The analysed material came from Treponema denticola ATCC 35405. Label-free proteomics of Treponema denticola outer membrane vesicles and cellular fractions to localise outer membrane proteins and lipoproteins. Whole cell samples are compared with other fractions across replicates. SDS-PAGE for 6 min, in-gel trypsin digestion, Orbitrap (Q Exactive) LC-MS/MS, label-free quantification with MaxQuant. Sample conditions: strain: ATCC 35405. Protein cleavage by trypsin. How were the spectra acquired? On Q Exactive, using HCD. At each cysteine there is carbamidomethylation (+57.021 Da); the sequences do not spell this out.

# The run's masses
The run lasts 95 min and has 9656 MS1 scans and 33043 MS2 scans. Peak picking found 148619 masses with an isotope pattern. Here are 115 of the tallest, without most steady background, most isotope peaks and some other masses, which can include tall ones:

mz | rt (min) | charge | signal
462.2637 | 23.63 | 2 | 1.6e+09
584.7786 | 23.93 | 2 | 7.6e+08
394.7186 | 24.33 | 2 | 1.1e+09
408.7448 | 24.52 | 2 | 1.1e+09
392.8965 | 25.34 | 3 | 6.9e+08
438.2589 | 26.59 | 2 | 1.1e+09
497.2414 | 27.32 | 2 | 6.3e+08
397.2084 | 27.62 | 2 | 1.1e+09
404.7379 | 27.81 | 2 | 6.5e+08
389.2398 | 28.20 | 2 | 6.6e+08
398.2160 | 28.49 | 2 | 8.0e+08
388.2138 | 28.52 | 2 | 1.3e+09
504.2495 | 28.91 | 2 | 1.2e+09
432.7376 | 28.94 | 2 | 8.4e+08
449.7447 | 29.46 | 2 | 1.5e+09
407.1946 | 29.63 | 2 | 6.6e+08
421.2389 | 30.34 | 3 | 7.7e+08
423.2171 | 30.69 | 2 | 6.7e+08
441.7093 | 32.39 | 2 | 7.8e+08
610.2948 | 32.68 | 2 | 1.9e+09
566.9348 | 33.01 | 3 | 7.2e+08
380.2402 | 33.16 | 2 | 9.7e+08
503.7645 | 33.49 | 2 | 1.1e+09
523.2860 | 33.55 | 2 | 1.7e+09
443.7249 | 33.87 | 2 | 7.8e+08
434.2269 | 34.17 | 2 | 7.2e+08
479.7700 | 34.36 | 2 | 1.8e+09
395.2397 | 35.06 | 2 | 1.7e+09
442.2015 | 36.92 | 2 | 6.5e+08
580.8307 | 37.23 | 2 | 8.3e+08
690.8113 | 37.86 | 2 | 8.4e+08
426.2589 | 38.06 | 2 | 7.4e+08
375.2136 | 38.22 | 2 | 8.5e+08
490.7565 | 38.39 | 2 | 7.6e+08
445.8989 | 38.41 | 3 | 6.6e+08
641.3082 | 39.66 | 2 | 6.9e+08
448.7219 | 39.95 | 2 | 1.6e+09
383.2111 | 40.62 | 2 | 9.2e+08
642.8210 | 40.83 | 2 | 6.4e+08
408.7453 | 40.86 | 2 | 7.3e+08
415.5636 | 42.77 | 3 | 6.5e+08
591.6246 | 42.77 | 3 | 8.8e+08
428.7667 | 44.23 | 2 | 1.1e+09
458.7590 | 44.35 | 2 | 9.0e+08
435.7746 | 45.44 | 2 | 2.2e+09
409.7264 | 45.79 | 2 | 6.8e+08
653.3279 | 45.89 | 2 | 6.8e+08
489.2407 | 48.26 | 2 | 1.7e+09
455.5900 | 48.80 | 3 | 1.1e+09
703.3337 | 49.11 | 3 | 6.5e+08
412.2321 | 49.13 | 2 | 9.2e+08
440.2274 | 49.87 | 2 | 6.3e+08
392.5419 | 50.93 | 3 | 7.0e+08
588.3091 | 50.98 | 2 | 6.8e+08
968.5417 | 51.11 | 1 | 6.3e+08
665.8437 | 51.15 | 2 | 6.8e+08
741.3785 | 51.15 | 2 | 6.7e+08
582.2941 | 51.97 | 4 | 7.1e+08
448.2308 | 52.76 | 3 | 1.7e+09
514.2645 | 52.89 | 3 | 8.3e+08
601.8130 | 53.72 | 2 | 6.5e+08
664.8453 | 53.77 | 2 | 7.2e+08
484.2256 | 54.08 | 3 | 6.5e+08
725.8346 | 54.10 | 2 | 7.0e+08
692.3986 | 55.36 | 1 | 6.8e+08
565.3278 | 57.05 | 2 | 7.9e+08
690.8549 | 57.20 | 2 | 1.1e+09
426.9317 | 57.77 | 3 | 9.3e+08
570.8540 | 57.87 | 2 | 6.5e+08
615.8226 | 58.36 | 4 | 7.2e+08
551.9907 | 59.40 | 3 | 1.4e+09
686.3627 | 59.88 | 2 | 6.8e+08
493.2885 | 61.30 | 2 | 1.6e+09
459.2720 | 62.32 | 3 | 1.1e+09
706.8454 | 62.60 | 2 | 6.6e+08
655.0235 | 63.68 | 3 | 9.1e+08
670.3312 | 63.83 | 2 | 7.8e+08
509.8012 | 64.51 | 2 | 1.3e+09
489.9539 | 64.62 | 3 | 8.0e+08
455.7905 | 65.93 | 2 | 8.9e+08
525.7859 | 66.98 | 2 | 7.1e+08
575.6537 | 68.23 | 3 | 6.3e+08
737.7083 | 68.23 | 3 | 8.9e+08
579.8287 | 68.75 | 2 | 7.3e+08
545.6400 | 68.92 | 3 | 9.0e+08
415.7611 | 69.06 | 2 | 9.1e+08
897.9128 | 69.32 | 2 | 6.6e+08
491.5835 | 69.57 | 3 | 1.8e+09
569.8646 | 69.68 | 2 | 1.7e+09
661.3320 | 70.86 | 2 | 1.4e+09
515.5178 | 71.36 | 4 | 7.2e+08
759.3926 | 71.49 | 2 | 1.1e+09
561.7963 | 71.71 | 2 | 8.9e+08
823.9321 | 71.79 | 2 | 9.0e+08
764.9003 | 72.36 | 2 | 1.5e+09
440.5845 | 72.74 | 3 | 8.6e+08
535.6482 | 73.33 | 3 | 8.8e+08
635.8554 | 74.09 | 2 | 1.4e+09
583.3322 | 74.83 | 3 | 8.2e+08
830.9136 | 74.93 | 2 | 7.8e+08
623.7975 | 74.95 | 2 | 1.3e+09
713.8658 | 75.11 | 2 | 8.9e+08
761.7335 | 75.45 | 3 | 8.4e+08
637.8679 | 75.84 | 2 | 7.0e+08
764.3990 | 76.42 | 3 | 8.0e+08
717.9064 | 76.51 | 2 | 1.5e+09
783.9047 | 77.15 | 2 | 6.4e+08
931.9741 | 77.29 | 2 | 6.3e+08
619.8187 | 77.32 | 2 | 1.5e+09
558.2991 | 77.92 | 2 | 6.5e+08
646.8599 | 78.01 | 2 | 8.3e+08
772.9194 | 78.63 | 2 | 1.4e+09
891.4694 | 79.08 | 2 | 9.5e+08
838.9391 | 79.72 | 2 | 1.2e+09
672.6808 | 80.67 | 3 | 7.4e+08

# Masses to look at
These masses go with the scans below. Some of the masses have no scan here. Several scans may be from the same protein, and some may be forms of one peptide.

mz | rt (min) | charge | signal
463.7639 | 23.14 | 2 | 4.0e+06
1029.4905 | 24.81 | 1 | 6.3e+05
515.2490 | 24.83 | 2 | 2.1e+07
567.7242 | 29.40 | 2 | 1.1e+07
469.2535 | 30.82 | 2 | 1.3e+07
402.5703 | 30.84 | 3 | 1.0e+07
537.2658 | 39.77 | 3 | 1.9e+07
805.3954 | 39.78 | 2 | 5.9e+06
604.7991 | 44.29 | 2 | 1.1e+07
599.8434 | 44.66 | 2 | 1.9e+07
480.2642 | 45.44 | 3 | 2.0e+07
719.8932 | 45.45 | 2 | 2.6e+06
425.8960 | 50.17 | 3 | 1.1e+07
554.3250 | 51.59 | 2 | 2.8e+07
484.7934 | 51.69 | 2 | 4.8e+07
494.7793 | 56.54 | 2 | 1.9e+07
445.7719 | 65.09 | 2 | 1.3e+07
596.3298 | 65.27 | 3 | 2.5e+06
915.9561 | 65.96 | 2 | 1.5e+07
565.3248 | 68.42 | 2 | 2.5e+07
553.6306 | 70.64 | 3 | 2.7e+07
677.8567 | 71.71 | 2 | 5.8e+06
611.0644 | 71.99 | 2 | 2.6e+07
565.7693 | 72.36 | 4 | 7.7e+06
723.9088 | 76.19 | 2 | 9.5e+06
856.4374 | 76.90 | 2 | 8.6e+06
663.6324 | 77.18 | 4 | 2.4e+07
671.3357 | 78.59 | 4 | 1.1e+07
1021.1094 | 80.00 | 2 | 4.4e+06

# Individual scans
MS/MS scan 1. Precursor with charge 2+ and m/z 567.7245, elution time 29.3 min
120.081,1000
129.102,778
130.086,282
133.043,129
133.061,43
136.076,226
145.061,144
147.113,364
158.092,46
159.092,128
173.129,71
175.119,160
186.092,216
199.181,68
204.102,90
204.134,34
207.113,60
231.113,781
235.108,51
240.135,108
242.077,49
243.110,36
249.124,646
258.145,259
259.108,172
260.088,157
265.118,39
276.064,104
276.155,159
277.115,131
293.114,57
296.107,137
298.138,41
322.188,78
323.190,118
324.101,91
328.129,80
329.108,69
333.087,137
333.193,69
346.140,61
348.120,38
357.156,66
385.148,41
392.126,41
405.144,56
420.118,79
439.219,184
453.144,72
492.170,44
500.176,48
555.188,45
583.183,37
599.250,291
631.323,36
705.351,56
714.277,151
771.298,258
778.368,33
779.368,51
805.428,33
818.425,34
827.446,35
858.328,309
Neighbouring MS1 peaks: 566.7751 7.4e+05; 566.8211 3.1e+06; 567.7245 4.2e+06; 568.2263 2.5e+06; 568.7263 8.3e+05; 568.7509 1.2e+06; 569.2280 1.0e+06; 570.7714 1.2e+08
Best hit: EFSGDCYEK - very strong
Source protein: Glutamyl-tRNA(Gln) amidotransferase subunit A (gatA, Q73Q68)
Peak assignments:
* 120.081 = imm. F
* 129.102 = y1-H2O
* 130.086 = y1-NH3
* 133.043 = imm. C(cam)
* 136.076 = imm. Y
* 145.061 = int SG
* 147.113 = y1
* 207.113 = int FS-CO
* 235.108 = int FS
* 242.077 = int SGD-H2O
* 249.124 = a2
* 258.145 = y2-H2O
* 259.108 = b2-H2O
* 260.088 = int SGD
* 265.118 = int YE-CO
* 276.064 = int DC
* 276.155 = y2
* 277.115 = b2
* 293.114 = int YE
* 296.107 = int CY-CO
* 324.101 = int CY
* 333.087 = int GDC
* 346.140 = b3-H2O
* 420.118 = int SGDC
* 439.219 = y3
* 453.144 = int CYE
* 599.250 = y4
* 714.277 = y5
* 771.298 = y6
* 858.328 = y7

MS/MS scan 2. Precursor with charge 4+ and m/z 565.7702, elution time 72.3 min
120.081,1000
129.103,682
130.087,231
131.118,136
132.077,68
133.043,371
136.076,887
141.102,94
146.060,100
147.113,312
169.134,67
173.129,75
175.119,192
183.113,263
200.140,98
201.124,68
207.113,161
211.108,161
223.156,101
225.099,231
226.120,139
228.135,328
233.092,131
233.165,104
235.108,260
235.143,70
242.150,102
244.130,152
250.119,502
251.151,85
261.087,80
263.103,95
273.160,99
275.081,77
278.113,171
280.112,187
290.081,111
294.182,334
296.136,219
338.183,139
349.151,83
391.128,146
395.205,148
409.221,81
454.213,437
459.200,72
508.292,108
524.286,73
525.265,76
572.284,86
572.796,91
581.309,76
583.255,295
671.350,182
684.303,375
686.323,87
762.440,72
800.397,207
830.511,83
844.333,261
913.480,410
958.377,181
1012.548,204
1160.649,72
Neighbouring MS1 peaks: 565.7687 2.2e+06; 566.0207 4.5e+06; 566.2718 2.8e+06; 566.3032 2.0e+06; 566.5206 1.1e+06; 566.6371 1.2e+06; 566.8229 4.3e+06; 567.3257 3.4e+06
Best hit: INYASHIKDFLNCTECFK - very strong
Source protein: Transcriptional regulator, LysR family (TDE_0400, Q73QP3)
Peak assignments:
* 120.081 = imm. F
* 129.103 = y1-H2O
* 130.087 = y1-NH3
* 133.043 = imm. C(cam)
* 136.076 = imm. Y
* 147.113 = y1
* 200.140 = a2
* 211.108 = b2-NH3
* 228.135 = b2
* 294.182 = y2
* 296.136 = int ASH
* 338.183 = int SHI
* 349.151 = int NYA
* 391.128 = int CTE
* 409.221 = int ASHI
* 454.213 = y3
* 459.200 = int YASH
* 583.255 = y4
* 684.303 = y5
* 686.323 = b6
* 844.333 = y6
* 958.377 = y7

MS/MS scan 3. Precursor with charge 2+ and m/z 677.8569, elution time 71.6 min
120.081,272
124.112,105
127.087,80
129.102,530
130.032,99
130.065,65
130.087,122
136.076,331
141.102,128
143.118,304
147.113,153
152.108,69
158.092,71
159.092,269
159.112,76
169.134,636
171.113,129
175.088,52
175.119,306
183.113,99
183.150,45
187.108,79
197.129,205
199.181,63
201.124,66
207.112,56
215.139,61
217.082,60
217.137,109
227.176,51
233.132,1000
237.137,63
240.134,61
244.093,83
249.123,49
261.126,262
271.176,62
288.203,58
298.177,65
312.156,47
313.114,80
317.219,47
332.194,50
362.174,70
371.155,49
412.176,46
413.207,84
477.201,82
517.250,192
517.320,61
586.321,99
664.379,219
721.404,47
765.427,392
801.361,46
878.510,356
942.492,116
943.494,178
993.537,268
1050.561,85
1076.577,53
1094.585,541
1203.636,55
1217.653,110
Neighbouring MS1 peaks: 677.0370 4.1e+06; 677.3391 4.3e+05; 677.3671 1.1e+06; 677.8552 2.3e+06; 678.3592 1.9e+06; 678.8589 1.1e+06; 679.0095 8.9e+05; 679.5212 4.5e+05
Best hit: M[+15.9949]ITDLTFTQLR - very strong
Source protein: Glutamyl-tRNA(Gln) amidotransferase subunit A (gatA, Q73Q68)
Peak assignments:
* 120.081 = imm. F
* 158.092 = y1-NH3
* 175.119 = y1
* 197.129 = b2-CH4SO
* 215.139 = int IT
* 217.082 = int TD
* 233.132 = a2
* 249.123 = int TF
* 261.126 = b2
* 271.176 = y2-NH3
* 288.203 = y2
* 298.177 = b3-CH4SO
* 362.174 = b3
* 413.207 = b4-CH4SO
* 477.201 = b4
* 664.379 = y5
* 765.427 = y6
* 878.510 = y7
* 993.537 = y8
* 1076.577 = y9-H2O
* 1094.585 = y9

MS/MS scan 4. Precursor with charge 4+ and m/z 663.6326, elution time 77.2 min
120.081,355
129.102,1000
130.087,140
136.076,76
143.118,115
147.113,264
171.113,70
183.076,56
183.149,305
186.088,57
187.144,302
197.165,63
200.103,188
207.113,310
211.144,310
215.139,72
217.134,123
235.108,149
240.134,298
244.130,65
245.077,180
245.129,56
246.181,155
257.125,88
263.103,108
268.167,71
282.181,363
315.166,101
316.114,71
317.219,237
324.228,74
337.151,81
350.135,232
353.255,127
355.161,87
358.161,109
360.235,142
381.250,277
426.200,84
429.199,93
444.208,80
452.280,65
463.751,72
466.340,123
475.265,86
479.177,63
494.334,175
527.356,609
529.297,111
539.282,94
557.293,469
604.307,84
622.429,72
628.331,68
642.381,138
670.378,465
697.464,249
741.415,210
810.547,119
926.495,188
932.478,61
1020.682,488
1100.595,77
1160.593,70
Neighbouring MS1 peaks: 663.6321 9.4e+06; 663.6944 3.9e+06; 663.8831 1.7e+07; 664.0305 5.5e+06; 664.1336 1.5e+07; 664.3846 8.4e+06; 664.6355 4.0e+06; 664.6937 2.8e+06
Best hit: KADELIAQGVSFDEKPLLGLPIAVK - very strong
Source protein: Glutamyl-tRNA(Gln) amidotransferase subunit A (gatA, Q73Q68)
Peak assignments:
* 120.081 = imm. F
* 129.102 = y1-H2O
* 130.087 = y1-NH3
* 147.113 = y1
* 244.130 = int GVS
* 246.181 = y2
* 257.125 = int AQG
* 268.167 = int GLP
* 282.181 = int PIA
* 315.166 = b3
* 316.114 = int ADE
* 317.219 = y3
* 324.228 = int PLL
* 350.135 = int SFD
* 358.161 = int DEL
* 381.250 = int PLLG
* 426.200 = b4-H2O
* 429.199 = int ADEL
* 444.208 = b4
* 463.751 = b9++
* 479.177 = int SFDE
* 494.334 = int PLLGL
* 527.356 = y5
* 529.297 = a5
* 539.282 = b5-H2O
* 557.293 = b5
* 642.381 = a6
* 670.378 = b6
* 697.464 = y7
* 741.415 = b7
* 810.547 = y8
* 926.495 = b9
* 1020.682 = y10

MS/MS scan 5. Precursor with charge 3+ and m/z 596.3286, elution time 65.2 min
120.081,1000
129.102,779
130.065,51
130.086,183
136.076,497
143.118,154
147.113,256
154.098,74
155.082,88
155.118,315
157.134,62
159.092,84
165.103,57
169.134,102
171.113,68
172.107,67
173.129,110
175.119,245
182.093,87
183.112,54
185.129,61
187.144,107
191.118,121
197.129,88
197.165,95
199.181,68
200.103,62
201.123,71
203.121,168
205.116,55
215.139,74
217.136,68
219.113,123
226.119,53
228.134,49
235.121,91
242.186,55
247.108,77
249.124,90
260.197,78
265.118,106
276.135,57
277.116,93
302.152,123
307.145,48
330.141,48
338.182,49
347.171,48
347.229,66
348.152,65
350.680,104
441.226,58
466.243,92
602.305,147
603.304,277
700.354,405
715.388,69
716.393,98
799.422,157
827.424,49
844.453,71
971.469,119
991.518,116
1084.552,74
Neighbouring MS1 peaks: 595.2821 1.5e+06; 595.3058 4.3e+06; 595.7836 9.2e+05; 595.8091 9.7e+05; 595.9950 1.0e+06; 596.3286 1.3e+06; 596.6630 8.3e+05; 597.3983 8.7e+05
Best hit: KLIAFELGDVPHQYR at M+1 - very strong
Source protein: Transcriptional regulator, LysR family (TDE_0400, Q73QP3)
Peak assignments:
* 120.081 = imm. F
* 136.076 = imm. Y
* 169.134 = b3-H2O++
* 175.119 = y1
* 242.186 = b2
* 302.152 = y4++
* 338.182 = y2
* 350.680 = y5++
* 466.243 = y3
* 603.304 = y4
* 700.354 = y5
* 716.393 = b13-NH3++
* 799.422 = y6
* 971.469 = y8
* 1084.552 = y9

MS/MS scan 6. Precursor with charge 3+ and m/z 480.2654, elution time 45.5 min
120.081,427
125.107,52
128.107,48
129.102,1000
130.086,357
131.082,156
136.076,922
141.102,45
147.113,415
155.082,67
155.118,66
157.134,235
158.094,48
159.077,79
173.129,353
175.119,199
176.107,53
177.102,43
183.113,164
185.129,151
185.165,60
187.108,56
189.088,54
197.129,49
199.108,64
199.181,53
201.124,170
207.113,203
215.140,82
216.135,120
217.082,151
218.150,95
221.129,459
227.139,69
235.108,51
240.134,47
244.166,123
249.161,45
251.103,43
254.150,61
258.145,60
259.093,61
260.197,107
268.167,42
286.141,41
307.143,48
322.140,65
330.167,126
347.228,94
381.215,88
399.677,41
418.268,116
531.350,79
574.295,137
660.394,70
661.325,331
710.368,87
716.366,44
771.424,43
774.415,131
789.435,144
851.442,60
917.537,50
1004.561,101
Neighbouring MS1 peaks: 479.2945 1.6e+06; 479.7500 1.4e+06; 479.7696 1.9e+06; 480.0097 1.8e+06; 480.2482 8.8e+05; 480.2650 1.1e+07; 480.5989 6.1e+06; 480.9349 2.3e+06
Best hit: LSAYSKEEIASLK - very strong
Source protein: Glutamyl-tRNA(Gln) amidotransferase subunit A (gatA, Q73Q68)
Peak assignments:
* 129.102 = y1-H2O
* 130.086 = y1-NH3
* 136.076 = imm. Y
* 147.113 = y1
* 173.129 = a2
* 183.113 = b2-H2O
* 201.124 = b2
* 244.166 = a3
* 254.150 = b3-H2O
* 260.197 = y2
* 322.140 = int SAY
* 347.228 = y3
* 418.268 = y4
* 531.350 = y5
* 660.394 = y6
* 771.424 = y7-H2O
* 789.435 = y7
* 917.537 = y8
* 1004.561 = y9

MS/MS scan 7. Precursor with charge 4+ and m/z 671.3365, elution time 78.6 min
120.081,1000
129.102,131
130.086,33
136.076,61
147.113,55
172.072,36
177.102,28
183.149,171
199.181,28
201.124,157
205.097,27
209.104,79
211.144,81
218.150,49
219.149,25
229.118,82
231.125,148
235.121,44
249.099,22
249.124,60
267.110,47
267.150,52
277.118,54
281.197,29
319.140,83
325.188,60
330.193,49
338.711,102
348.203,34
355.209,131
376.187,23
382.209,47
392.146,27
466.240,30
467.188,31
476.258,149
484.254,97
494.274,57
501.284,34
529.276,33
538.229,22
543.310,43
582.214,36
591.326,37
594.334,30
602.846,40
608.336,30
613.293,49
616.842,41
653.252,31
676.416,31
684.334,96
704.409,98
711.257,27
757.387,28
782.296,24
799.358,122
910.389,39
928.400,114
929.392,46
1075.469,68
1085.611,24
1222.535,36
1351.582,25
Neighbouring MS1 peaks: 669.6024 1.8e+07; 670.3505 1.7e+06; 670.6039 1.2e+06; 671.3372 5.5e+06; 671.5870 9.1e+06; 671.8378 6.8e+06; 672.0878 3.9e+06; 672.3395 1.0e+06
Best hit: DLKHPLPLNGFVEFFEDAEEHAK - very strong
Source protein: Glutamyl-tRNA(Gln) amidotransferase subunit A (gatA, Q73Q68)
Peak assignments:
* 120.081 = imm. F
* 129.102 = y1-H2O
* 130.086 = y1-NH3
* 147.113 = y1
* 172.072 = int NG
* 177.102 = int GF-CO
* 183.149 = int PL-CO
* 201.124 = a2
* 205.097 = int GF
* 209.104 = int HA
* 211.144 = int PL
* 218.150 = y2
* 229.118 = b2
* 235.121 = int HP
* 249.099 = int EH-H2O
* 249.124 = int EF-CO
* 267.110 = int EH
* 277.118 = int EF
* 319.140 = int NGF
* 325.188 = int PLN
* 348.203 = int HPL
* 355.209 = y3
* 376.187 = int FVE
* 382.209 = int PLNG
* 392.146 = int FED
* 466.240 = y4-H2O
* 467.188 = int AEEH
* 476.258 = b4-H2O
* 484.254 = y4
* 494.274 = b4
* 529.276 = int PLNGF
* 543.310 = b10++
* 591.326 = b5
* 608.336 = b11-NH3++
* 613.293 = y5
* 616.842 = b11++
* 676.416 = a6
* 684.334 = y6
* 704.409 = b6
* 799.358 = y7
* 910.389 = y8-H2O
* 928.400 = y8
* 1075.469 = y9
* 1085.611 = b10
* 1222.535 = y10
* 1351.582 = y11

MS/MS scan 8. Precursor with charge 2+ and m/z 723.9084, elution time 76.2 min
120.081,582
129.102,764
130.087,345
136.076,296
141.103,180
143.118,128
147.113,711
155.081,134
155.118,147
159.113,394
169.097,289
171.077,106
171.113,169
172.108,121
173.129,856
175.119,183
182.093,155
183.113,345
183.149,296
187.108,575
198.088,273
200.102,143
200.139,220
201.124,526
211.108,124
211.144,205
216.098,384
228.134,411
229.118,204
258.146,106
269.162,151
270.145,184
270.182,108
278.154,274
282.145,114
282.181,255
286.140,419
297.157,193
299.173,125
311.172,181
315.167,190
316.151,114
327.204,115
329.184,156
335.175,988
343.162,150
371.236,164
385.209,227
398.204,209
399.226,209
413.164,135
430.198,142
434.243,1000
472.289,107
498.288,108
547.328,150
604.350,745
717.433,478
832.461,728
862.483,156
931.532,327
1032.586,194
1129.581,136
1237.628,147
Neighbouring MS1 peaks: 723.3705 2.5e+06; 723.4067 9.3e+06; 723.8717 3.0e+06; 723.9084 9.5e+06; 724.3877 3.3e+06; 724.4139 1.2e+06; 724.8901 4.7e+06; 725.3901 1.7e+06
Best hit: VSLNTVDIGIVGMK at M+1 - very strong
Source protein: Transcriptional regulator, LysR family (TDE_0400, Q73QP3)
Peak assignments:
* 129.102 = y1-H2O
* 130.087 = y1-NH3
* 143.118 = int IG-CO
* 147.113 = y1
* 159.113 = a2
* 169.097 = b2-H2O
* 171.113 = int IG
* 173.129 = int SL-CO
* 183.113 = int SL-H2O
* 187.108 = b2
* 198.088 = int NT-H2O
* 200.139 = int LN-CO
* 201.124 = int SL
* 216.098 = int NT
* 228.134 = int LN
* 229.118 = int DI
* 270.182 = int GIV
* 278.154 = y2
* 282.181 = b3-H2O
* 286.140 = int DIG
* 297.157 = int SLN-H2O
* 311.172 = int LNT-H2O
* 315.167 = int SLN
* 316.151 = int TVD
* 327.204 = int GIVG
* 329.184 = int LNT
* 335.175 = y3
* 385.209 = int VDIG
* 399.226 = int DIGI
* 430.198 = int NTVD
* 434.243 = y4
* 547.328 = y5
* 604.350 = y6
* 717.433 = y7
* 832.461 = y8
* 931.532 = y9
* 1032.586 = y10

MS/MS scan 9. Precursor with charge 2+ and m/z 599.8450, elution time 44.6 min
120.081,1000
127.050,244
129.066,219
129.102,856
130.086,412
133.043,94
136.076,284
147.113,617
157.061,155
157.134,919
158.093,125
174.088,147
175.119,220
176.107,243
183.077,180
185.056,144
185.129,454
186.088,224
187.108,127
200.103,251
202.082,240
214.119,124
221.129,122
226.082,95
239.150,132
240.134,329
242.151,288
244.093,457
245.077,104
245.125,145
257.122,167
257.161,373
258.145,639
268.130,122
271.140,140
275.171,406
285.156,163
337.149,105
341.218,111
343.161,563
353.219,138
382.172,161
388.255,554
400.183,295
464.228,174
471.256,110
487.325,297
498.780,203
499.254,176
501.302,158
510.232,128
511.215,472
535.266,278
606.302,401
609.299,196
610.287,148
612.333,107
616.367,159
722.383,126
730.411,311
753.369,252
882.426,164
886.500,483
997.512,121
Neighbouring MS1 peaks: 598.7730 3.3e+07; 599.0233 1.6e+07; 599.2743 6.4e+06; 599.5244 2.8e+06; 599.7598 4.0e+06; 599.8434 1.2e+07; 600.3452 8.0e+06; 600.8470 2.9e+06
Best hit: IAQGVNEVLQK - very strong
Source protein: Glutamyl-tRNA(Gln) amidotransferase subunit A (gatA, Q73Q68)
Peak assignments:
* 129.102 = y1-H2O
* 130.086 = y1-NH3
* 147.113 = y1
* 157.134 = a2
* 185.129 = b2
* 257.122 = int AQG
* 257.161 = y2-H2O
* 258.145 = y2-NH3
* 271.140 = int GVN
* 275.171 = y2
* 285.156 = int QGV
* 341.218 = int VLQ
* 343.161 = int VNE
* 388.255 = y3
* 400.183 = int GVNE
* 487.325 = y4
* 498.780 = y9-H2O++
* 616.367 = y5
* 730.411 = y6
* 886.500 = y8

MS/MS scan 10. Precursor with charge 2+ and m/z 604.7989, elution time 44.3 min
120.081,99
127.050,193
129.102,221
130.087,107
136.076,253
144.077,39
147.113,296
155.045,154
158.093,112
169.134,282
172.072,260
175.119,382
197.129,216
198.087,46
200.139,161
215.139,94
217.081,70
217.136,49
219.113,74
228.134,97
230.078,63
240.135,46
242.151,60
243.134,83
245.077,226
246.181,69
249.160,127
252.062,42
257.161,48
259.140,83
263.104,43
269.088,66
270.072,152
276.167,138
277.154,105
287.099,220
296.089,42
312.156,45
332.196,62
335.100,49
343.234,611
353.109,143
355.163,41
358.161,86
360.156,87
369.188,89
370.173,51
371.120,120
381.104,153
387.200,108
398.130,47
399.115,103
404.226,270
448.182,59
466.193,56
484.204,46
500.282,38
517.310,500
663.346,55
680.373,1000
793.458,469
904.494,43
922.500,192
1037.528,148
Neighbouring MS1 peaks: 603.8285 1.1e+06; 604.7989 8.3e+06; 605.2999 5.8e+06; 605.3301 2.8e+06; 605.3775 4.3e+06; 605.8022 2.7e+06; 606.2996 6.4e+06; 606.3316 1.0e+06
Best hit: GNDELYIQTR - very strong
Source protein: Glutamyl-tRNA(Gln) amidotransferase subunit A (gatA, Q73Q68)
Peak assignments:
* 136.076 = imm. Y
* 144.077 = a2
* 155.045 = b2-NH3
* 158.093 = y1-NH3
* 172.072 = b2
* 175.119 = y1
* 215.139 = int EL-CO
* 217.081 = int DE-CO
* 230.078 = int ND
* 242.151 = int IQ
* 243.134 = int EL
* 245.077 = int DE
* 249.160 = int LY-CO
* 259.140 = y2-NH3
* 269.088 = b3-H2O
* 270.072 = b3-NH3
* 276.167 = y2
* 277.154 = int LY
* 287.099 = b3
* 358.161 = int DEL
* 387.200 = y3-NH3
* 398.130 = b4-H2O
* 399.115 = b4-NH3
* 404.226 = y3
* 500.282 = y4-NH3
* 517.310 = y4
* 663.346 = y5-NH3
* 680.373 = y5
* 793.458 = y6
* 904.494 = y7-H2O
* 922.500 = y7
* 1037.528 = y8

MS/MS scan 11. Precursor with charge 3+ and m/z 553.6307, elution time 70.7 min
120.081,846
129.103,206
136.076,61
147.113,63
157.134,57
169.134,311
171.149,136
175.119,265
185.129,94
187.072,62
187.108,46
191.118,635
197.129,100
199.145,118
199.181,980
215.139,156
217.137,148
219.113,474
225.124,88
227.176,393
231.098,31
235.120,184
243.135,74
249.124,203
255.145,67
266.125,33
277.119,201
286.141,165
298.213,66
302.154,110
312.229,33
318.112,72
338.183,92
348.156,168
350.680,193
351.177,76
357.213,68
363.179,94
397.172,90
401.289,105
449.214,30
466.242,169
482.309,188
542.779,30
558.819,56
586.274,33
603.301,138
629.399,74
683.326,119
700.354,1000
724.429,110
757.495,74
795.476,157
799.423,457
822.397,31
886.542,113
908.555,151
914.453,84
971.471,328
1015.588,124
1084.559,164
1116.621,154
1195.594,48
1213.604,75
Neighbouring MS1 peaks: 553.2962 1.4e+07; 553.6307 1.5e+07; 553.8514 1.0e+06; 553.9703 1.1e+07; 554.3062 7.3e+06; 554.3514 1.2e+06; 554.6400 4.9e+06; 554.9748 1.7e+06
Best hit: LIAFELGDVPHQYR at M+1 - very strong
Source protein: Transcriptional regulator, LysR family (TDE_0400, Q73QP3)
Peak assignments:
* 120.081 = imm. F
* 136.076 = imm. Y
* 157.134 = int IA-CO
* 169.134 = int VP-CO
* 175.119 = y1
* 185.129 = int IA
* 191.118 = int AF-CO
* 197.129 = int VP
* 199.181 = a2
* 215.139 = int EL-CO
* 219.113 = int AF
* 225.124 = int EL-H2O
* 227.176 = b2
* 235.120 = int PH
* 243.135 = int EL
* 249.124 = int FE-CO
* 266.125 = int HQ
* 277.119 = int FE
* 286.141 = int LGD
* 298.213 = b3
* 302.154 = y4++
* 338.183 = y2
* 348.156 = int AFE
* 350.680 = y5++
* 363.179 = int PHQ
* 449.214 = y3-NH3
* 466.242 = y3
* 542.779 = y9++
* 586.274 = y4-NH3
* 603.301 = y4
* 683.326 = y5-NH3
* 700.354 = y5
* 799.423 = y6
* 914.453 = y7
* 971.471 = y8
* 1084.559 = y9
* 1195.594 = y10-H2O
* 1213.604 = y10

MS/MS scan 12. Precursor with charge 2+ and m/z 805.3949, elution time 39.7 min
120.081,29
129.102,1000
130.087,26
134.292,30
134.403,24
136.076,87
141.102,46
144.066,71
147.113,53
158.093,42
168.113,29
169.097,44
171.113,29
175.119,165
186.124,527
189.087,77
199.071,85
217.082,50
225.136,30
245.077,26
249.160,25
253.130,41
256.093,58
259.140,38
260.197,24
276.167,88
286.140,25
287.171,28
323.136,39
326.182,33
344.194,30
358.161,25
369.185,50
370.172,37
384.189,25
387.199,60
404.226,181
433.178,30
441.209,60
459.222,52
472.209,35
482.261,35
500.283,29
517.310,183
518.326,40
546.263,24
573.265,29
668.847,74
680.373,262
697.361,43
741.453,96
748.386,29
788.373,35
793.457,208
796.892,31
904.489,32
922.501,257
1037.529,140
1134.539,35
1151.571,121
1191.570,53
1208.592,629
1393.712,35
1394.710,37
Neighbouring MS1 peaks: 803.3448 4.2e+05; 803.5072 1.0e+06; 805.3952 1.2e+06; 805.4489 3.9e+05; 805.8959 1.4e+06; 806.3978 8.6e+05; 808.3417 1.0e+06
Compared with scan 10, this peptide measures about 401.19 Da heavier. The peaks in common include that scan's y1, y2, y3, y4, y5, y6, y7 and y8. Shifted by that mass: that scan's b2 to 573.265 (b6 here).
Best hit: DTGKGNDELYIQTR - very strong
Source protein: Glutamyl-tRNA(Gln) amidotransferase subunit A (gatA, Q73Q68)
Peak assignments:
* 136.076 = imm. Y
* 158.093 = y1-NH3
* 175.119 = y1
* 186.124 = int GK
* 189.087 = a2
* 199.071 = b2-H2O
* 217.082 = b2
* 245.077 = int DE
* 256.093 = b3-H2O
* 259.140 = y2-NH3
* 276.167 = y2
* 287.171 = int TGK
* 344.194 = int TGKG
* 358.161 = int DEL
* 384.189 = b4-H2O
* 387.199 = y3-NH3
* 404.226 = y3
* 441.209 = b5-H2O
* 459.222 = b5
* 500.283 = y4-NH3
* 517.310 = y4
* 573.265 = b6
* 668.847 = y11++
* 680.373 = y5
* 697.361 = y12++
* 793.457 = y6
* 904.489 = y7-H2O
* 922.501 = y7
* 1037.529 = y8
* 1134.539 = y9-NH3
* 1151.571 = y9
* 1191.570 = y10-NH3
* 1208.592 = y10
* 1393.712 = y12
* 1394.710 = y12 13C

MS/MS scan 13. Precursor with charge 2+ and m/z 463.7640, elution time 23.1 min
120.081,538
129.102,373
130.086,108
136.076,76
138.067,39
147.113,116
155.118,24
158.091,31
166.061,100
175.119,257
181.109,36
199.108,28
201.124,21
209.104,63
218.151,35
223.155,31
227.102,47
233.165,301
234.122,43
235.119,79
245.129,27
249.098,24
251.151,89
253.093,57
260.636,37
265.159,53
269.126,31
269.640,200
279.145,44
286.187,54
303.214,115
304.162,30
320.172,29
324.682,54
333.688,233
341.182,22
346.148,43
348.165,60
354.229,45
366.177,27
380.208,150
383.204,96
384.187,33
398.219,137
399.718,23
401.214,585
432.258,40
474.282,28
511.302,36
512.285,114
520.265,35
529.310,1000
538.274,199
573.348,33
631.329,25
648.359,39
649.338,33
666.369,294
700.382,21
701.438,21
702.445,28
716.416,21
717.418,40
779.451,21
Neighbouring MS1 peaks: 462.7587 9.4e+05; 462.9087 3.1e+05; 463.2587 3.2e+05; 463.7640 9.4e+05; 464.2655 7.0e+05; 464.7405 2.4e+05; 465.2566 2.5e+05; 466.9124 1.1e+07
Best hit: FIHPERK - very strong
Source protein: Transcriptional regulator, LysR family (TDE_0400, Q73QP3)
Peak assignments:
* 120.081 = imm. F
* 129.102 = y1-H2O
* 130.086 = y1-NH3
* 147.113 = y1
* 199.108 = int PE-CO
* 223.155 = int IH-CO
* 227.102 = int PE
* 233.165 = a2
* 235.119 = int HP
* 251.151 = int IH
* 265.159 = y4++
* 286.187 = y2-NH3
* 303.214 = y2
* 324.682 = y5-H2O++
* 333.688 = y5++
* 380.208 = b3-H2O
* 383.204 = int PER
* 398.219 = b3
* 432.258 = y3
* 511.302 = y4-H2O
* 512.285 = y4-NH3
* 520.265 = int HPER
* 529.310 = y4
* 648.359 = y5-H2O
* 649.338 = y5-NH3
* 666.369 = y5
* 779.451 = y6

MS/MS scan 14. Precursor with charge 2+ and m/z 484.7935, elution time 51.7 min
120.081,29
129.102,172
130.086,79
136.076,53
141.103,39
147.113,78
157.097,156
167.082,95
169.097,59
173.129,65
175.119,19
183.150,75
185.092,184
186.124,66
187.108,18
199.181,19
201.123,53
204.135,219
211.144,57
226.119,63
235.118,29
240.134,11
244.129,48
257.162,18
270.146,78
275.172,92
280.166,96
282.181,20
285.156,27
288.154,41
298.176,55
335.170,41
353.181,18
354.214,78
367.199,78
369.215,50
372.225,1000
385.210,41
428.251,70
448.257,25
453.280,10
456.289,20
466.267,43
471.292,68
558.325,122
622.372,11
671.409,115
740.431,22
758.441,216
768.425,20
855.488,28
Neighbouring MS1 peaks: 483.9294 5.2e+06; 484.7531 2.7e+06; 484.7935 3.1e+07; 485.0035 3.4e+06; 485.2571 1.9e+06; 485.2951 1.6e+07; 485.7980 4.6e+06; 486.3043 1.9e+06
Best hit: IPSLSVPAGK - very strong
Source protein: Glutamyl-tRNA(Gln) amidotransferase subunit A (gatA, Q73Q68)
Peak assignments:
* 129.102 = y1-H2O
* 130.086 = y1-NH3
* 141.103 = int PA-CO
* 147.113 = y1
* 157.097 = int PS-CO
* 167.082 = int PS-H2O
* 169.097 = int PA
* 173.129 = int SL-CO
* 183.150 = a2
* 185.092 = int PS
* 186.124 = y2-H2O
* 187.108 = y2-NH3
* 201.123 = int SL
* 204.135 = y2
* 211.144 = b2
* 226.119 = int PAG
* 257.162 = y3-H2O
* 270.146 = int SLS-H2O
* 275.172 = y3
* 280.166 = b3-H2O
* 288.154 = int SLS
* 298.176 = b3
* 354.214 = y4-H2O
* 372.225 = y4
* 385.210 = int PSLS
* 428.251 = y9++
* 471.292 = y5
* 558.325 = y6
* 671.409 = y7
* 740.431 = y8-H2O
* 758.441 = y8
* 855.488 = y9

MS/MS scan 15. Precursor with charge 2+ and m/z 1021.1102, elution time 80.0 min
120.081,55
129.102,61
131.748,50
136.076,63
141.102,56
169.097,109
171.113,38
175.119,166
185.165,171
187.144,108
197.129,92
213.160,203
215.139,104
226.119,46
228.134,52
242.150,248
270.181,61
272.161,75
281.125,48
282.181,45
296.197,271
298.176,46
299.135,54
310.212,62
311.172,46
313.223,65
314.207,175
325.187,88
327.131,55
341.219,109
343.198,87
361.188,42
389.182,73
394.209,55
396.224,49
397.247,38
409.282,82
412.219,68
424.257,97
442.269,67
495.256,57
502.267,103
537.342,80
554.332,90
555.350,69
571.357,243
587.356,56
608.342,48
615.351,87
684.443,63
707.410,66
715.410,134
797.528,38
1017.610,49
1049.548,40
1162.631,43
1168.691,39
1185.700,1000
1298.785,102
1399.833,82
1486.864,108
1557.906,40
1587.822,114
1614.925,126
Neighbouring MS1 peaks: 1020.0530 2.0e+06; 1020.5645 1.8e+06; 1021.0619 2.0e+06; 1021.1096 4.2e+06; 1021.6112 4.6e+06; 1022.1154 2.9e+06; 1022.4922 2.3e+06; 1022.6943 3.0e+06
Best hit: VITIGASTIPAGYLLPSIVR - very strong
Source protein: Transcriptional regulator, LysR family (TDE_0400, Q73QP3)
Peak assignments:
* 136.076 = imm. Y
* 141.102 = int PA-CO
* 169.097 = int PA
* 171.113 = int IG
* 175.119 = y1
* 185.165 = a2
* 187.144 = int IT-CO
* 197.129 = int IT-H2O
* 213.160 = b2
* 215.139 = int IT
* 226.119 = int PAG
* 242.150 = int IGA
* 272.161 = int TIG
* 282.181 = int IPA
* 296.197 = b3-H2O
* 298.176 = int LPS
* 314.207 = b3
* 343.198 = int TIGA
* 389.182 = int PAGY
* 397.247 = int PSIV
* 409.282 = b4-H2O
* 502.267 = int PAGYL
* 537.342 = b6-H2O
* 554.332 = y5-NH3
* 555.350 = b6
* 571.357 = y5
* 615.351 = int PAGYLL
* 684.443 = y6
* 797.528 = y7
* 1017.610 = y9
* 1185.700 = y11
* 1298.785 = y12
* 1399.833 = y13
* 1486.864 = y14
* 1557.906 = y15
* 1614.925 = y16

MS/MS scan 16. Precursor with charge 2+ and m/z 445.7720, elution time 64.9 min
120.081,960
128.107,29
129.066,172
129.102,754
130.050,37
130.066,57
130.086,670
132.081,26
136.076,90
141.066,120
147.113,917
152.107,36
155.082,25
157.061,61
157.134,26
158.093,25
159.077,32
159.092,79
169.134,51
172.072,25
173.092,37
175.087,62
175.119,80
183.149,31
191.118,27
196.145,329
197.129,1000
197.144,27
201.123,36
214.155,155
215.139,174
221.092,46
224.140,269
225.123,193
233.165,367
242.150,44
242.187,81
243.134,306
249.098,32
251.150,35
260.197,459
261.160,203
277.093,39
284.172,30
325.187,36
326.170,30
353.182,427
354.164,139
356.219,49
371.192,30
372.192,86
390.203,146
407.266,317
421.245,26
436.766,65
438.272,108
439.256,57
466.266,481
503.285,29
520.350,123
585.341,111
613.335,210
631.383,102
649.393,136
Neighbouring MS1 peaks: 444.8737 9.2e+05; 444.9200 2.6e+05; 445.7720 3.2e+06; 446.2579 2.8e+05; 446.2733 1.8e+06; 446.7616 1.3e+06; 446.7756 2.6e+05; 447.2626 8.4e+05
Best hit: QLEIFIK - very strong
Source protein: Transcriptional regulator, LysR family (TDE_0400, Q73QP3)
Peak assignments:
* 120.081 = imm. F
* 129.102 = y1-H2O
* 130.086 = y1-NH3
* 147.113 = y1
* 214.155 = a2
* 215.139 = int LE-CO
* 224.140 = b2-H2O
* 225.123 = b2-NH3
* 233.165 = int IF-CO
* 242.150 = b2
* 242.187 = y2-H2O
* 243.134 = int LE
* 260.197 = y2
* 261.160 = int IF
* 353.182 = b3-H2O
* 354.164 = b3-NH3
* 356.219 = int LEI
* 371.192 = b3
* 372.192 = int EIF-H2O
* 390.203 = int EIF
* 407.266 = y3
* 436.766 = precursor-H2O++
* 466.266 = b4-H2O
* 503.285 = int LEIF
* 520.350 = y4
* 613.335 = b5-H2O
* 631.383 = y5-H2O
* 649.393 = y5

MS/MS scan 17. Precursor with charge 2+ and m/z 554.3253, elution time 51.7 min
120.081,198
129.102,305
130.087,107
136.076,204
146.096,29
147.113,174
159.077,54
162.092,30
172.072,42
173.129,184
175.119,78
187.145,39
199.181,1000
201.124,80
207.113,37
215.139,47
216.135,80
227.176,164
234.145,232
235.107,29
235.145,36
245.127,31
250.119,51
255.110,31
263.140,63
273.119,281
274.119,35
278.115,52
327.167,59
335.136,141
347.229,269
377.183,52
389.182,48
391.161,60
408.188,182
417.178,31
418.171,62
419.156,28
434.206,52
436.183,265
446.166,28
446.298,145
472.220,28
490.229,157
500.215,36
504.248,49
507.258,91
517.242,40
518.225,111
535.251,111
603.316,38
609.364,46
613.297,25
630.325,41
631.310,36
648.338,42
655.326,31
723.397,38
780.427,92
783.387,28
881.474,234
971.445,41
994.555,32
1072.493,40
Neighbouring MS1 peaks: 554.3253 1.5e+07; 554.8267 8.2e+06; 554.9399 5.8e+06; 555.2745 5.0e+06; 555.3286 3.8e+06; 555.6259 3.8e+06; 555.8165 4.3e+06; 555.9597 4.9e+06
Best hit: IITGNYVLSK - very strong
Source protein: Glutamyl-tRNA(Gln) amidotransferase subunit A (gatA, Q73Q68)
Peak assignments:
* 129.102 = y1-H2O
* 130.087 = y1-NH3
* 136.076 = imm. Y
* 147.113 = y1
* 159.077 = int TG
* 172.072 = int GN
* 187.145 = int IT-CO
* 199.181 = a2
* 215.139 = int IT
* 216.135 = y2-H2O
* 227.176 = b2
* 234.145 = y2
* 235.145 = int YV-CO
* 250.119 = int NY-CO
* 255.110 = int TGN-H2O
* 263.140 = int YV
* 273.119 = int TGN
* 278.115 = int NY
* 335.136 = int GNY
* 347.229 = y3
* 377.183 = int NYV
* 434.206 = int GNYV
* 436.183 = int TGNY
* 446.298 = y4
* 609.364 = y5
* 780.427 = y7
* 881.474 = y8
* 994.555 = y9
Probably mixed in: SLFSGVTGMQNHQTR [z=3] - y1 175.119, b2 201.124, y5 655.326, y6 783.387, y8 971.445, y9 1072.493

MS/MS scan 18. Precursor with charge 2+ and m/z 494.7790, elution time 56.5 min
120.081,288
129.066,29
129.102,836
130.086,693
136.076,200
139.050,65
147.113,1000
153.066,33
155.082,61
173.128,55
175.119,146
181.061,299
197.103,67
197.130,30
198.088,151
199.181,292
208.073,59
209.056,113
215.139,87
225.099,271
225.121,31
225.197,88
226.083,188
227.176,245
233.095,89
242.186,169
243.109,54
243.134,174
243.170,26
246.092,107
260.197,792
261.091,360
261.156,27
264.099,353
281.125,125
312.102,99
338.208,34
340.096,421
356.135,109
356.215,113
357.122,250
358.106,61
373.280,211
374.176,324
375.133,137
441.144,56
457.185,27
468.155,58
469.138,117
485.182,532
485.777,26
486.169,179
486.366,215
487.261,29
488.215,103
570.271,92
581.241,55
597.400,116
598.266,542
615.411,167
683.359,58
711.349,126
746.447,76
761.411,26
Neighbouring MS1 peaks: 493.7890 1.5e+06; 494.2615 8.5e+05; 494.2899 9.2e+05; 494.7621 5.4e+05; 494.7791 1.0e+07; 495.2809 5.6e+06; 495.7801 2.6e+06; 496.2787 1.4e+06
Best hit: QNMELILK - very strong
Source protein: Transcriptional regulator, LysR family (TDE_0400, Q73QP3)
Peak assignments:
* 129.102 = y1-H2O
* 130.086 = y1-NH3
* 147.113 = y1
* 199.181 = int LI-CO
* 215.139 = int EL-CO
* 225.099 = b2-H2O
* 226.083 = b2-NH3
* 227.176 = int LI
* 233.095 = int ME-CO
* 242.186 = y2-H2O
* 243.109 = b2
* 243.134 = int EL
* 243.170 = y2-NH3
* 246.092 = int NM
* 260.197 = y2
* 261.091 = int ME
* 356.135 = b3-H2O
* 357.122 = b3-NH3
* 373.280 = y3
* 374.176 = int MEL
* 375.133 = int NME
* 485.182 = b4-H2O
* 485.777 = precursor-H2O++
* 486.169 = b4-NH3
* 486.366 = y4
* 487.261 = int MELI
* 488.215 = int NMEL
* 597.400 = y5-H2O
* 598.266 = b5-H2O
* 615.411 = y5
* 711.349 = b6-H2O
* 746.447 = y6

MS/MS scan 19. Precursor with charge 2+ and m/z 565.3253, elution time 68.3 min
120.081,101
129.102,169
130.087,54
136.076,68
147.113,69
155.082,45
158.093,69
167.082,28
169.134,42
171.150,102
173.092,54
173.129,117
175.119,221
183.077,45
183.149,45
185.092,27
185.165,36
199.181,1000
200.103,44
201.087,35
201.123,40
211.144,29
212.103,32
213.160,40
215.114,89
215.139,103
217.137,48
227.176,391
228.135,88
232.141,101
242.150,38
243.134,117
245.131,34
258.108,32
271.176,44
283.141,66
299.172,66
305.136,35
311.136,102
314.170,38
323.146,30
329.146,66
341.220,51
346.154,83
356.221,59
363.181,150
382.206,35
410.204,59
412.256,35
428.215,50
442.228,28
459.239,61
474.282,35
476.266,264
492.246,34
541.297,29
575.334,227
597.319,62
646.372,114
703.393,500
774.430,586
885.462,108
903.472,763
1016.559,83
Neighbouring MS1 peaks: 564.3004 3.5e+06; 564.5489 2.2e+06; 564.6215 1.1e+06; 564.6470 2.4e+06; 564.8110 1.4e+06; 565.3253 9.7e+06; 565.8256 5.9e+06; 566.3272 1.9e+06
Best hit: LLEAGAVLMGR - very strong
Source protein: Glutamyl-tRNA(Gln) amidotransferase subunit A (gatA, Q73Q68)
Peak assignments:
* 158.093 = y1-NH3
* 173.092 = int EA-CO
* 175.119 = y1
* 183.077 = int EA-H2O
* 185.165 = int VL-CO
* 199.181 = a2
* 200.103 = int AGA
* 201.087 = int EA
* 213.160 = int VL
* 215.114 = y2-NH3
* 215.139 = int LE-CO
* 217.137 = int LM-CO
* 227.176 = b2
* 228.135 = int GAV
* 232.141 = y2
* 243.134 = int LE
* 245.131 = int LM
* 258.108 = int EAG
* 299.172 = int AGAV
* 314.170 = int LEA
* 329.146 = int EAGA
* 341.220 = int GAVL
* 346.154 = y3-NH3
* 356.221 = b3
* 363.181 = y3
* 459.239 = y4-NH3
* 476.266 = y4
* 575.334 = y5
* 646.372 = y6
* 703.393 = y7
* 774.430 = y8
* 885.462 = y9-H2O
* 903.472 = y9
* 1016.559 = y10

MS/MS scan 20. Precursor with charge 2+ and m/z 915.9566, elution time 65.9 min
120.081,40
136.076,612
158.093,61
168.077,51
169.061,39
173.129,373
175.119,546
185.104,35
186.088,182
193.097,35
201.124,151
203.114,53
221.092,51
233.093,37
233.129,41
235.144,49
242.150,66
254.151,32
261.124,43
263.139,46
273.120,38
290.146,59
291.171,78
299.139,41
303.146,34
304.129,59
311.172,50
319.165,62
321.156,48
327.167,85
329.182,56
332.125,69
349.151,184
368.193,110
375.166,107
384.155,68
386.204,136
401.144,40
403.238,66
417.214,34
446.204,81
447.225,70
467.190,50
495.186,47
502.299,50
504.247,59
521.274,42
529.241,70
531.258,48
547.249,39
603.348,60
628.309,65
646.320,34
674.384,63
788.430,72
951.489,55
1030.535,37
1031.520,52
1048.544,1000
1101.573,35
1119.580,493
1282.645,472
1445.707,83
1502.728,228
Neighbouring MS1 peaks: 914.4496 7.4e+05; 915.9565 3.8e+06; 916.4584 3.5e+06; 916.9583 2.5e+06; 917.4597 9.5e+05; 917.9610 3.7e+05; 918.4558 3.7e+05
Best hit: SLQGYYAPYNATVIDR - very strong
Source protein: Glutamyl-tRNA(Gln) amidotransferase subunit A (gatA, Q73Q68)
Peak assignments:
* 136.076 = imm. Y
* 158.093 = y1-NH3
* 173.129 = a2
* 175.119 = y1
* 186.088 = int QG
* 193.097 = int GY-CO
* 201.124 = b2
* 221.092 = int GY
* 233.129 = int PY-CO
* 242.150 = int LQ
* 261.124 = int PY
* 273.120 = y2-NH3
* 290.146 = y2
* 311.172 = b3-H2O
* 329.182 = b3
* 349.151 = int QGY
* 368.193 = b4-H2O
* 375.166 = int PYN
* 384.155 = int GYY
* 386.204 = b4
* 446.204 = int APYN
* 502.299 = y4
* 531.258 = b5-H2O
* 547.249 = int PYNAT
* 603.348 = y5
* 646.320 = int PYNATV
* 674.384 = y6
* 788.430 = y7
* 951.489 = y8
* 1030.535 = y9-H2O
* 1031.520 = y9-NH3
* 1048.544 = y9
* 1101.573 = y10-H2O
* 1119.580 = y10
* 1282.645 = y11
* 1445.707 = y12
* 1502.728 = y13

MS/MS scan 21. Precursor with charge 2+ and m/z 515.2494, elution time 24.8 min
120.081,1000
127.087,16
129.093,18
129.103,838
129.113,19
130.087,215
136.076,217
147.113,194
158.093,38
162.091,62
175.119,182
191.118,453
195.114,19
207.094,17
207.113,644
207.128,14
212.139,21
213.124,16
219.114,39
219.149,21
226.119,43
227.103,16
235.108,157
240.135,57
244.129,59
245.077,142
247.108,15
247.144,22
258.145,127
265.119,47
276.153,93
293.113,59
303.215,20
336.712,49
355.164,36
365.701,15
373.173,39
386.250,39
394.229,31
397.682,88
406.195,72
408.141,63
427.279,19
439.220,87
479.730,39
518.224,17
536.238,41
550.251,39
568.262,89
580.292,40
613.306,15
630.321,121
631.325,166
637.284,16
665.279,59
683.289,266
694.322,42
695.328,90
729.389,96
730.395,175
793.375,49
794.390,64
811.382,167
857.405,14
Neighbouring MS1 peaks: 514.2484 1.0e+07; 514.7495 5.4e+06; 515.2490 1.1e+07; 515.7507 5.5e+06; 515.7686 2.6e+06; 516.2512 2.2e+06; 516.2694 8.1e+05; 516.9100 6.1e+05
Best hit: AFKDEYEK - very strong
Source protein: Glutamyl-tRNA(Gln) amidotransferase subunit A (gatA, Q73Q68)
Peak assignments:
* 120.081 = imm. F
* 129.103 = y1-H2O
* 130.087 = y1-NH3
* 136.076 = imm. Y
* 147.113 = y1
* 191.118 = a2
* 219.114 = b2
* 244.129 = int KD
* 245.077 = int DE
* 258.145 = y2-H2O
* 265.119 = int EY-CO
* 276.153 = y2
* 293.113 = int EY
* 355.164 = int KDE-H2O
* 373.173 = int KDE
* 397.682 = y6-NH3++
* 406.195 = y6++
* 408.141 = int DEY
* 439.220 = y3
* 479.730 = y7++
* 536.238 = int KDEY
* 550.251 = y4-H2O
* 568.262 = y4
* 665.279 = y5-H2O
* 683.289 = y5
* 793.375 = y6-H2O
* 811.382 = y6

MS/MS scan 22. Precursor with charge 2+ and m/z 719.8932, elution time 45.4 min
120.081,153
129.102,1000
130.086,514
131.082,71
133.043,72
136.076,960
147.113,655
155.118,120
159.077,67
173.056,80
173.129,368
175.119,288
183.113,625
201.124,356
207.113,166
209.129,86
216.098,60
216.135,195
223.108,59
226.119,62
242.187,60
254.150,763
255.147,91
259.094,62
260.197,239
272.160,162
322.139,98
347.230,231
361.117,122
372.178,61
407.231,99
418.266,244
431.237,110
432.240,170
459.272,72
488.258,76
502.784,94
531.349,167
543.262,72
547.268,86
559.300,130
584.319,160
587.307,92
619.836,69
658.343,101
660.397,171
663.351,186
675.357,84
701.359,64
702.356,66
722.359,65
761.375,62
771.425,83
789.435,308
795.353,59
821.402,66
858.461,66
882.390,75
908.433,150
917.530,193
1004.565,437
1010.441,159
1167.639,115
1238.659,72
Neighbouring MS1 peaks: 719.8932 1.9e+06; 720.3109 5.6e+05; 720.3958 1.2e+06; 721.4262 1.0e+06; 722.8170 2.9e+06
Same neutral mass as scan 6, in a different charge state and at about the same time. Recurring here: scan 6's y2, y3, y4, y5, y6, y7, y8 and y9.
Best hit: LSAYSKEEIASLK - very strong
Source protein: Glutamyl-tRNA(Gln) amidotransferase subunit A (gatA, Q73Q68)
Peak assignments:
* 129.102 = y1-H2O
* 130.086 = y1-NH3
* 131.082 = int SA-CO
* 136.076 = imm. Y
* 147.113 = y1
* 159.077 = int SA
* 173.129 = a2
* 183.113 = b2-H2O
* 201.124 = b2
* 216.135 = int SK
* 242.187 = y2-H2O
* 254.150 = b3-H2O
* 259.094 = int EE
* 260.197 = y2
* 272.160 = b3
* 322.139 = int SAY
* 347.230 = y3
* 372.178 = int EEI
* 418.266 = y4
* 459.272 = y8++
* 502.784 = y9++
* 531.349 = y5
* 584.319 = y10++
* 619.836 = y11++
* 660.397 = y6
* 663.351 = y12++
* 761.375 = b7-H2O
* 771.425 = y7-H2O
* 789.435 = y7
* 908.433 = b8
* 917.530 = y8
* 1004.565 = y9
* 1167.639 = y10
* 1238.659 = y11

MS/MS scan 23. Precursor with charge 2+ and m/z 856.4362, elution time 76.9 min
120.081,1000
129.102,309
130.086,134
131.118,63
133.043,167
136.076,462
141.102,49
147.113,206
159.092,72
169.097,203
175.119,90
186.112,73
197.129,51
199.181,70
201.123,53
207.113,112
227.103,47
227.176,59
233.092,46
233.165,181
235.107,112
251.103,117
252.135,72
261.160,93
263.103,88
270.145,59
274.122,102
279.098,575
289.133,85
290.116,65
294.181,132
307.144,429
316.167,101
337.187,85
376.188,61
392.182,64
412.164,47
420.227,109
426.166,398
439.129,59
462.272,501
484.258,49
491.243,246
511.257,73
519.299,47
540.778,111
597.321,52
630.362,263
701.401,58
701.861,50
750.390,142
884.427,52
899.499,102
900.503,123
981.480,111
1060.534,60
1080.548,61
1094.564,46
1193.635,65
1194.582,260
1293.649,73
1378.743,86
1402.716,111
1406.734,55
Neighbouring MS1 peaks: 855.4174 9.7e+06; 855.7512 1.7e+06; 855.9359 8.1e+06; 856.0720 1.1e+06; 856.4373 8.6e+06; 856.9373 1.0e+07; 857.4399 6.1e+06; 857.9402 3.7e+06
Best hit: YDFIICPTAPAPAFK at M+1 - very strong
Source protein: Glutamyl-tRNA(Gln) amidotransferase subunit A (gatA, Q73Q68)
Peak assignments:
* 120.081 = imm. F
* 129.102 = y1-H2O
* 130.086 = y1-NH3
* 133.043 = imm. C(cam)
* 136.076 = imm. Y
* 141.102 = int AP-CO
* 147.113 = y1
* 169.097 = int AP
* 199.181 = int II-CO
* 227.176 = int II
* 233.165 = int FI-CO
* 235.107 = int DF-CO
* 251.103 = a2
* 252.135 = int PTA-H2O
* 261.160 = int FI
* 263.103 = int DF
* 270.145 = int PTA
* 274.122 = int IC
* 279.098 = b2
* 294.181 = y2
* 316.167 = int PAF
* 337.187 = int APAP
* 376.188 = int DFI
* 426.166 = b3
* 462.272 = y4
* 484.258 = int IICP
* 630.362 = y6
* 701.401 = y7
* 899.499 = y9
* 900.503 = y9 13C

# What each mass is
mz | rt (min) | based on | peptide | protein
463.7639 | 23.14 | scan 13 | FIHPERK | Transcriptional regulator, LysR family (Q73QP3)
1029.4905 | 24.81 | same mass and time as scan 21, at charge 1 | AFKDEYEK | gatA
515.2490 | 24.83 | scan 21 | AFKDEYEK | gatA
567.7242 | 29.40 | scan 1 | EFSGDCYEK | gatA
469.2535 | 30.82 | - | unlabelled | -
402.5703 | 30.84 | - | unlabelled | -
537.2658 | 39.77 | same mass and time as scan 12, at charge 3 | DTGKGNDELYIQTR | gatA
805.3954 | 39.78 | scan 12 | DTGKGNDELYIQTR | gatA
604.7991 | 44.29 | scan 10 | GNDELYIQTR | gatA
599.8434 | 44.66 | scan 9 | IAQGVNEVLQK | gatA
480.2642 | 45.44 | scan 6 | LSAYSKEEIASLK | gatA
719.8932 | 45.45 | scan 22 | LSAYSKEEIASLK | gatA
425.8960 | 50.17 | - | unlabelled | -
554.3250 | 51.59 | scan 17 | IITGNYVLSK | gatA
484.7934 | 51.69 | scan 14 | IPSLSVPAGK | gatA
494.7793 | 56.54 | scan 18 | QNMELILK | Transcriptional regulator, LysR family (Q73QP3)
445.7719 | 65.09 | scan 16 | QLEIFIK | Transcriptional regulator, LysR family (Q73QP3)
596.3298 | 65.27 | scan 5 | KLIAFELGDVPHQYR at M+1 | Transcriptional regulator, LysR family (Q73QP3)
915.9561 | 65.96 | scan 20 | SLQGYYAPYNATVIDR | gatA
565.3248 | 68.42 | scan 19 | LLEAGAVLMGR | gatA
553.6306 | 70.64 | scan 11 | LIAFELGDVPHQYR at M+1 | Transcriptional regulator, LysR family (Q73QP3)
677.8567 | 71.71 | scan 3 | M[+15.9949]ITDLTFTQLR | gatA
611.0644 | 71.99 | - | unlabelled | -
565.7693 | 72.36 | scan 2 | INYASHIKDFLNCTECFK | Transcriptional regulator, LysR family (Q73QP3)
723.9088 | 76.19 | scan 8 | VSLNTVDIGIVGMK at M+1 | Transcriptional regulator, LysR family (Q73QP3)
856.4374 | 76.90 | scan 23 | YDFIICPTAPAPAFK at M+1 | gatA
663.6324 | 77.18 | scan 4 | KADELIAQGVSFDEKPLLGLPIAVK | gatA
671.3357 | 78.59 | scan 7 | DLKHPLPLNGFVEFFEDAEEHAK | gatA
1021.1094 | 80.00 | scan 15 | VITIGASTIPAGYLLPSIVR | Transcriptional regulator, LysR family (Q73QP3)

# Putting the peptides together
- Scans 1, 3, 4, 6, 7, 9, 10, 12, 14, 17, 19, 20, 21, 22 and 23: 14 peptides of Glutamyl-tRNA(Gln) amidotransferase subunit A (gatA, Q73Q68). These scans cover residues 1-11, 27-82, 98-124, 254-266, 341-354, 366-384, 392-417 and 443-452 of its 485 residues.
- Scans 2, 5, 8, 11, 13, 15, 16 and 18: 8 peptides of Transcriptional regulator, LysR family (TDE_0400, Q73QP3). These scans cover residues 5-11, 82-108, 133-146, 201-208, 255-269 and 279-296 of its 306 residues.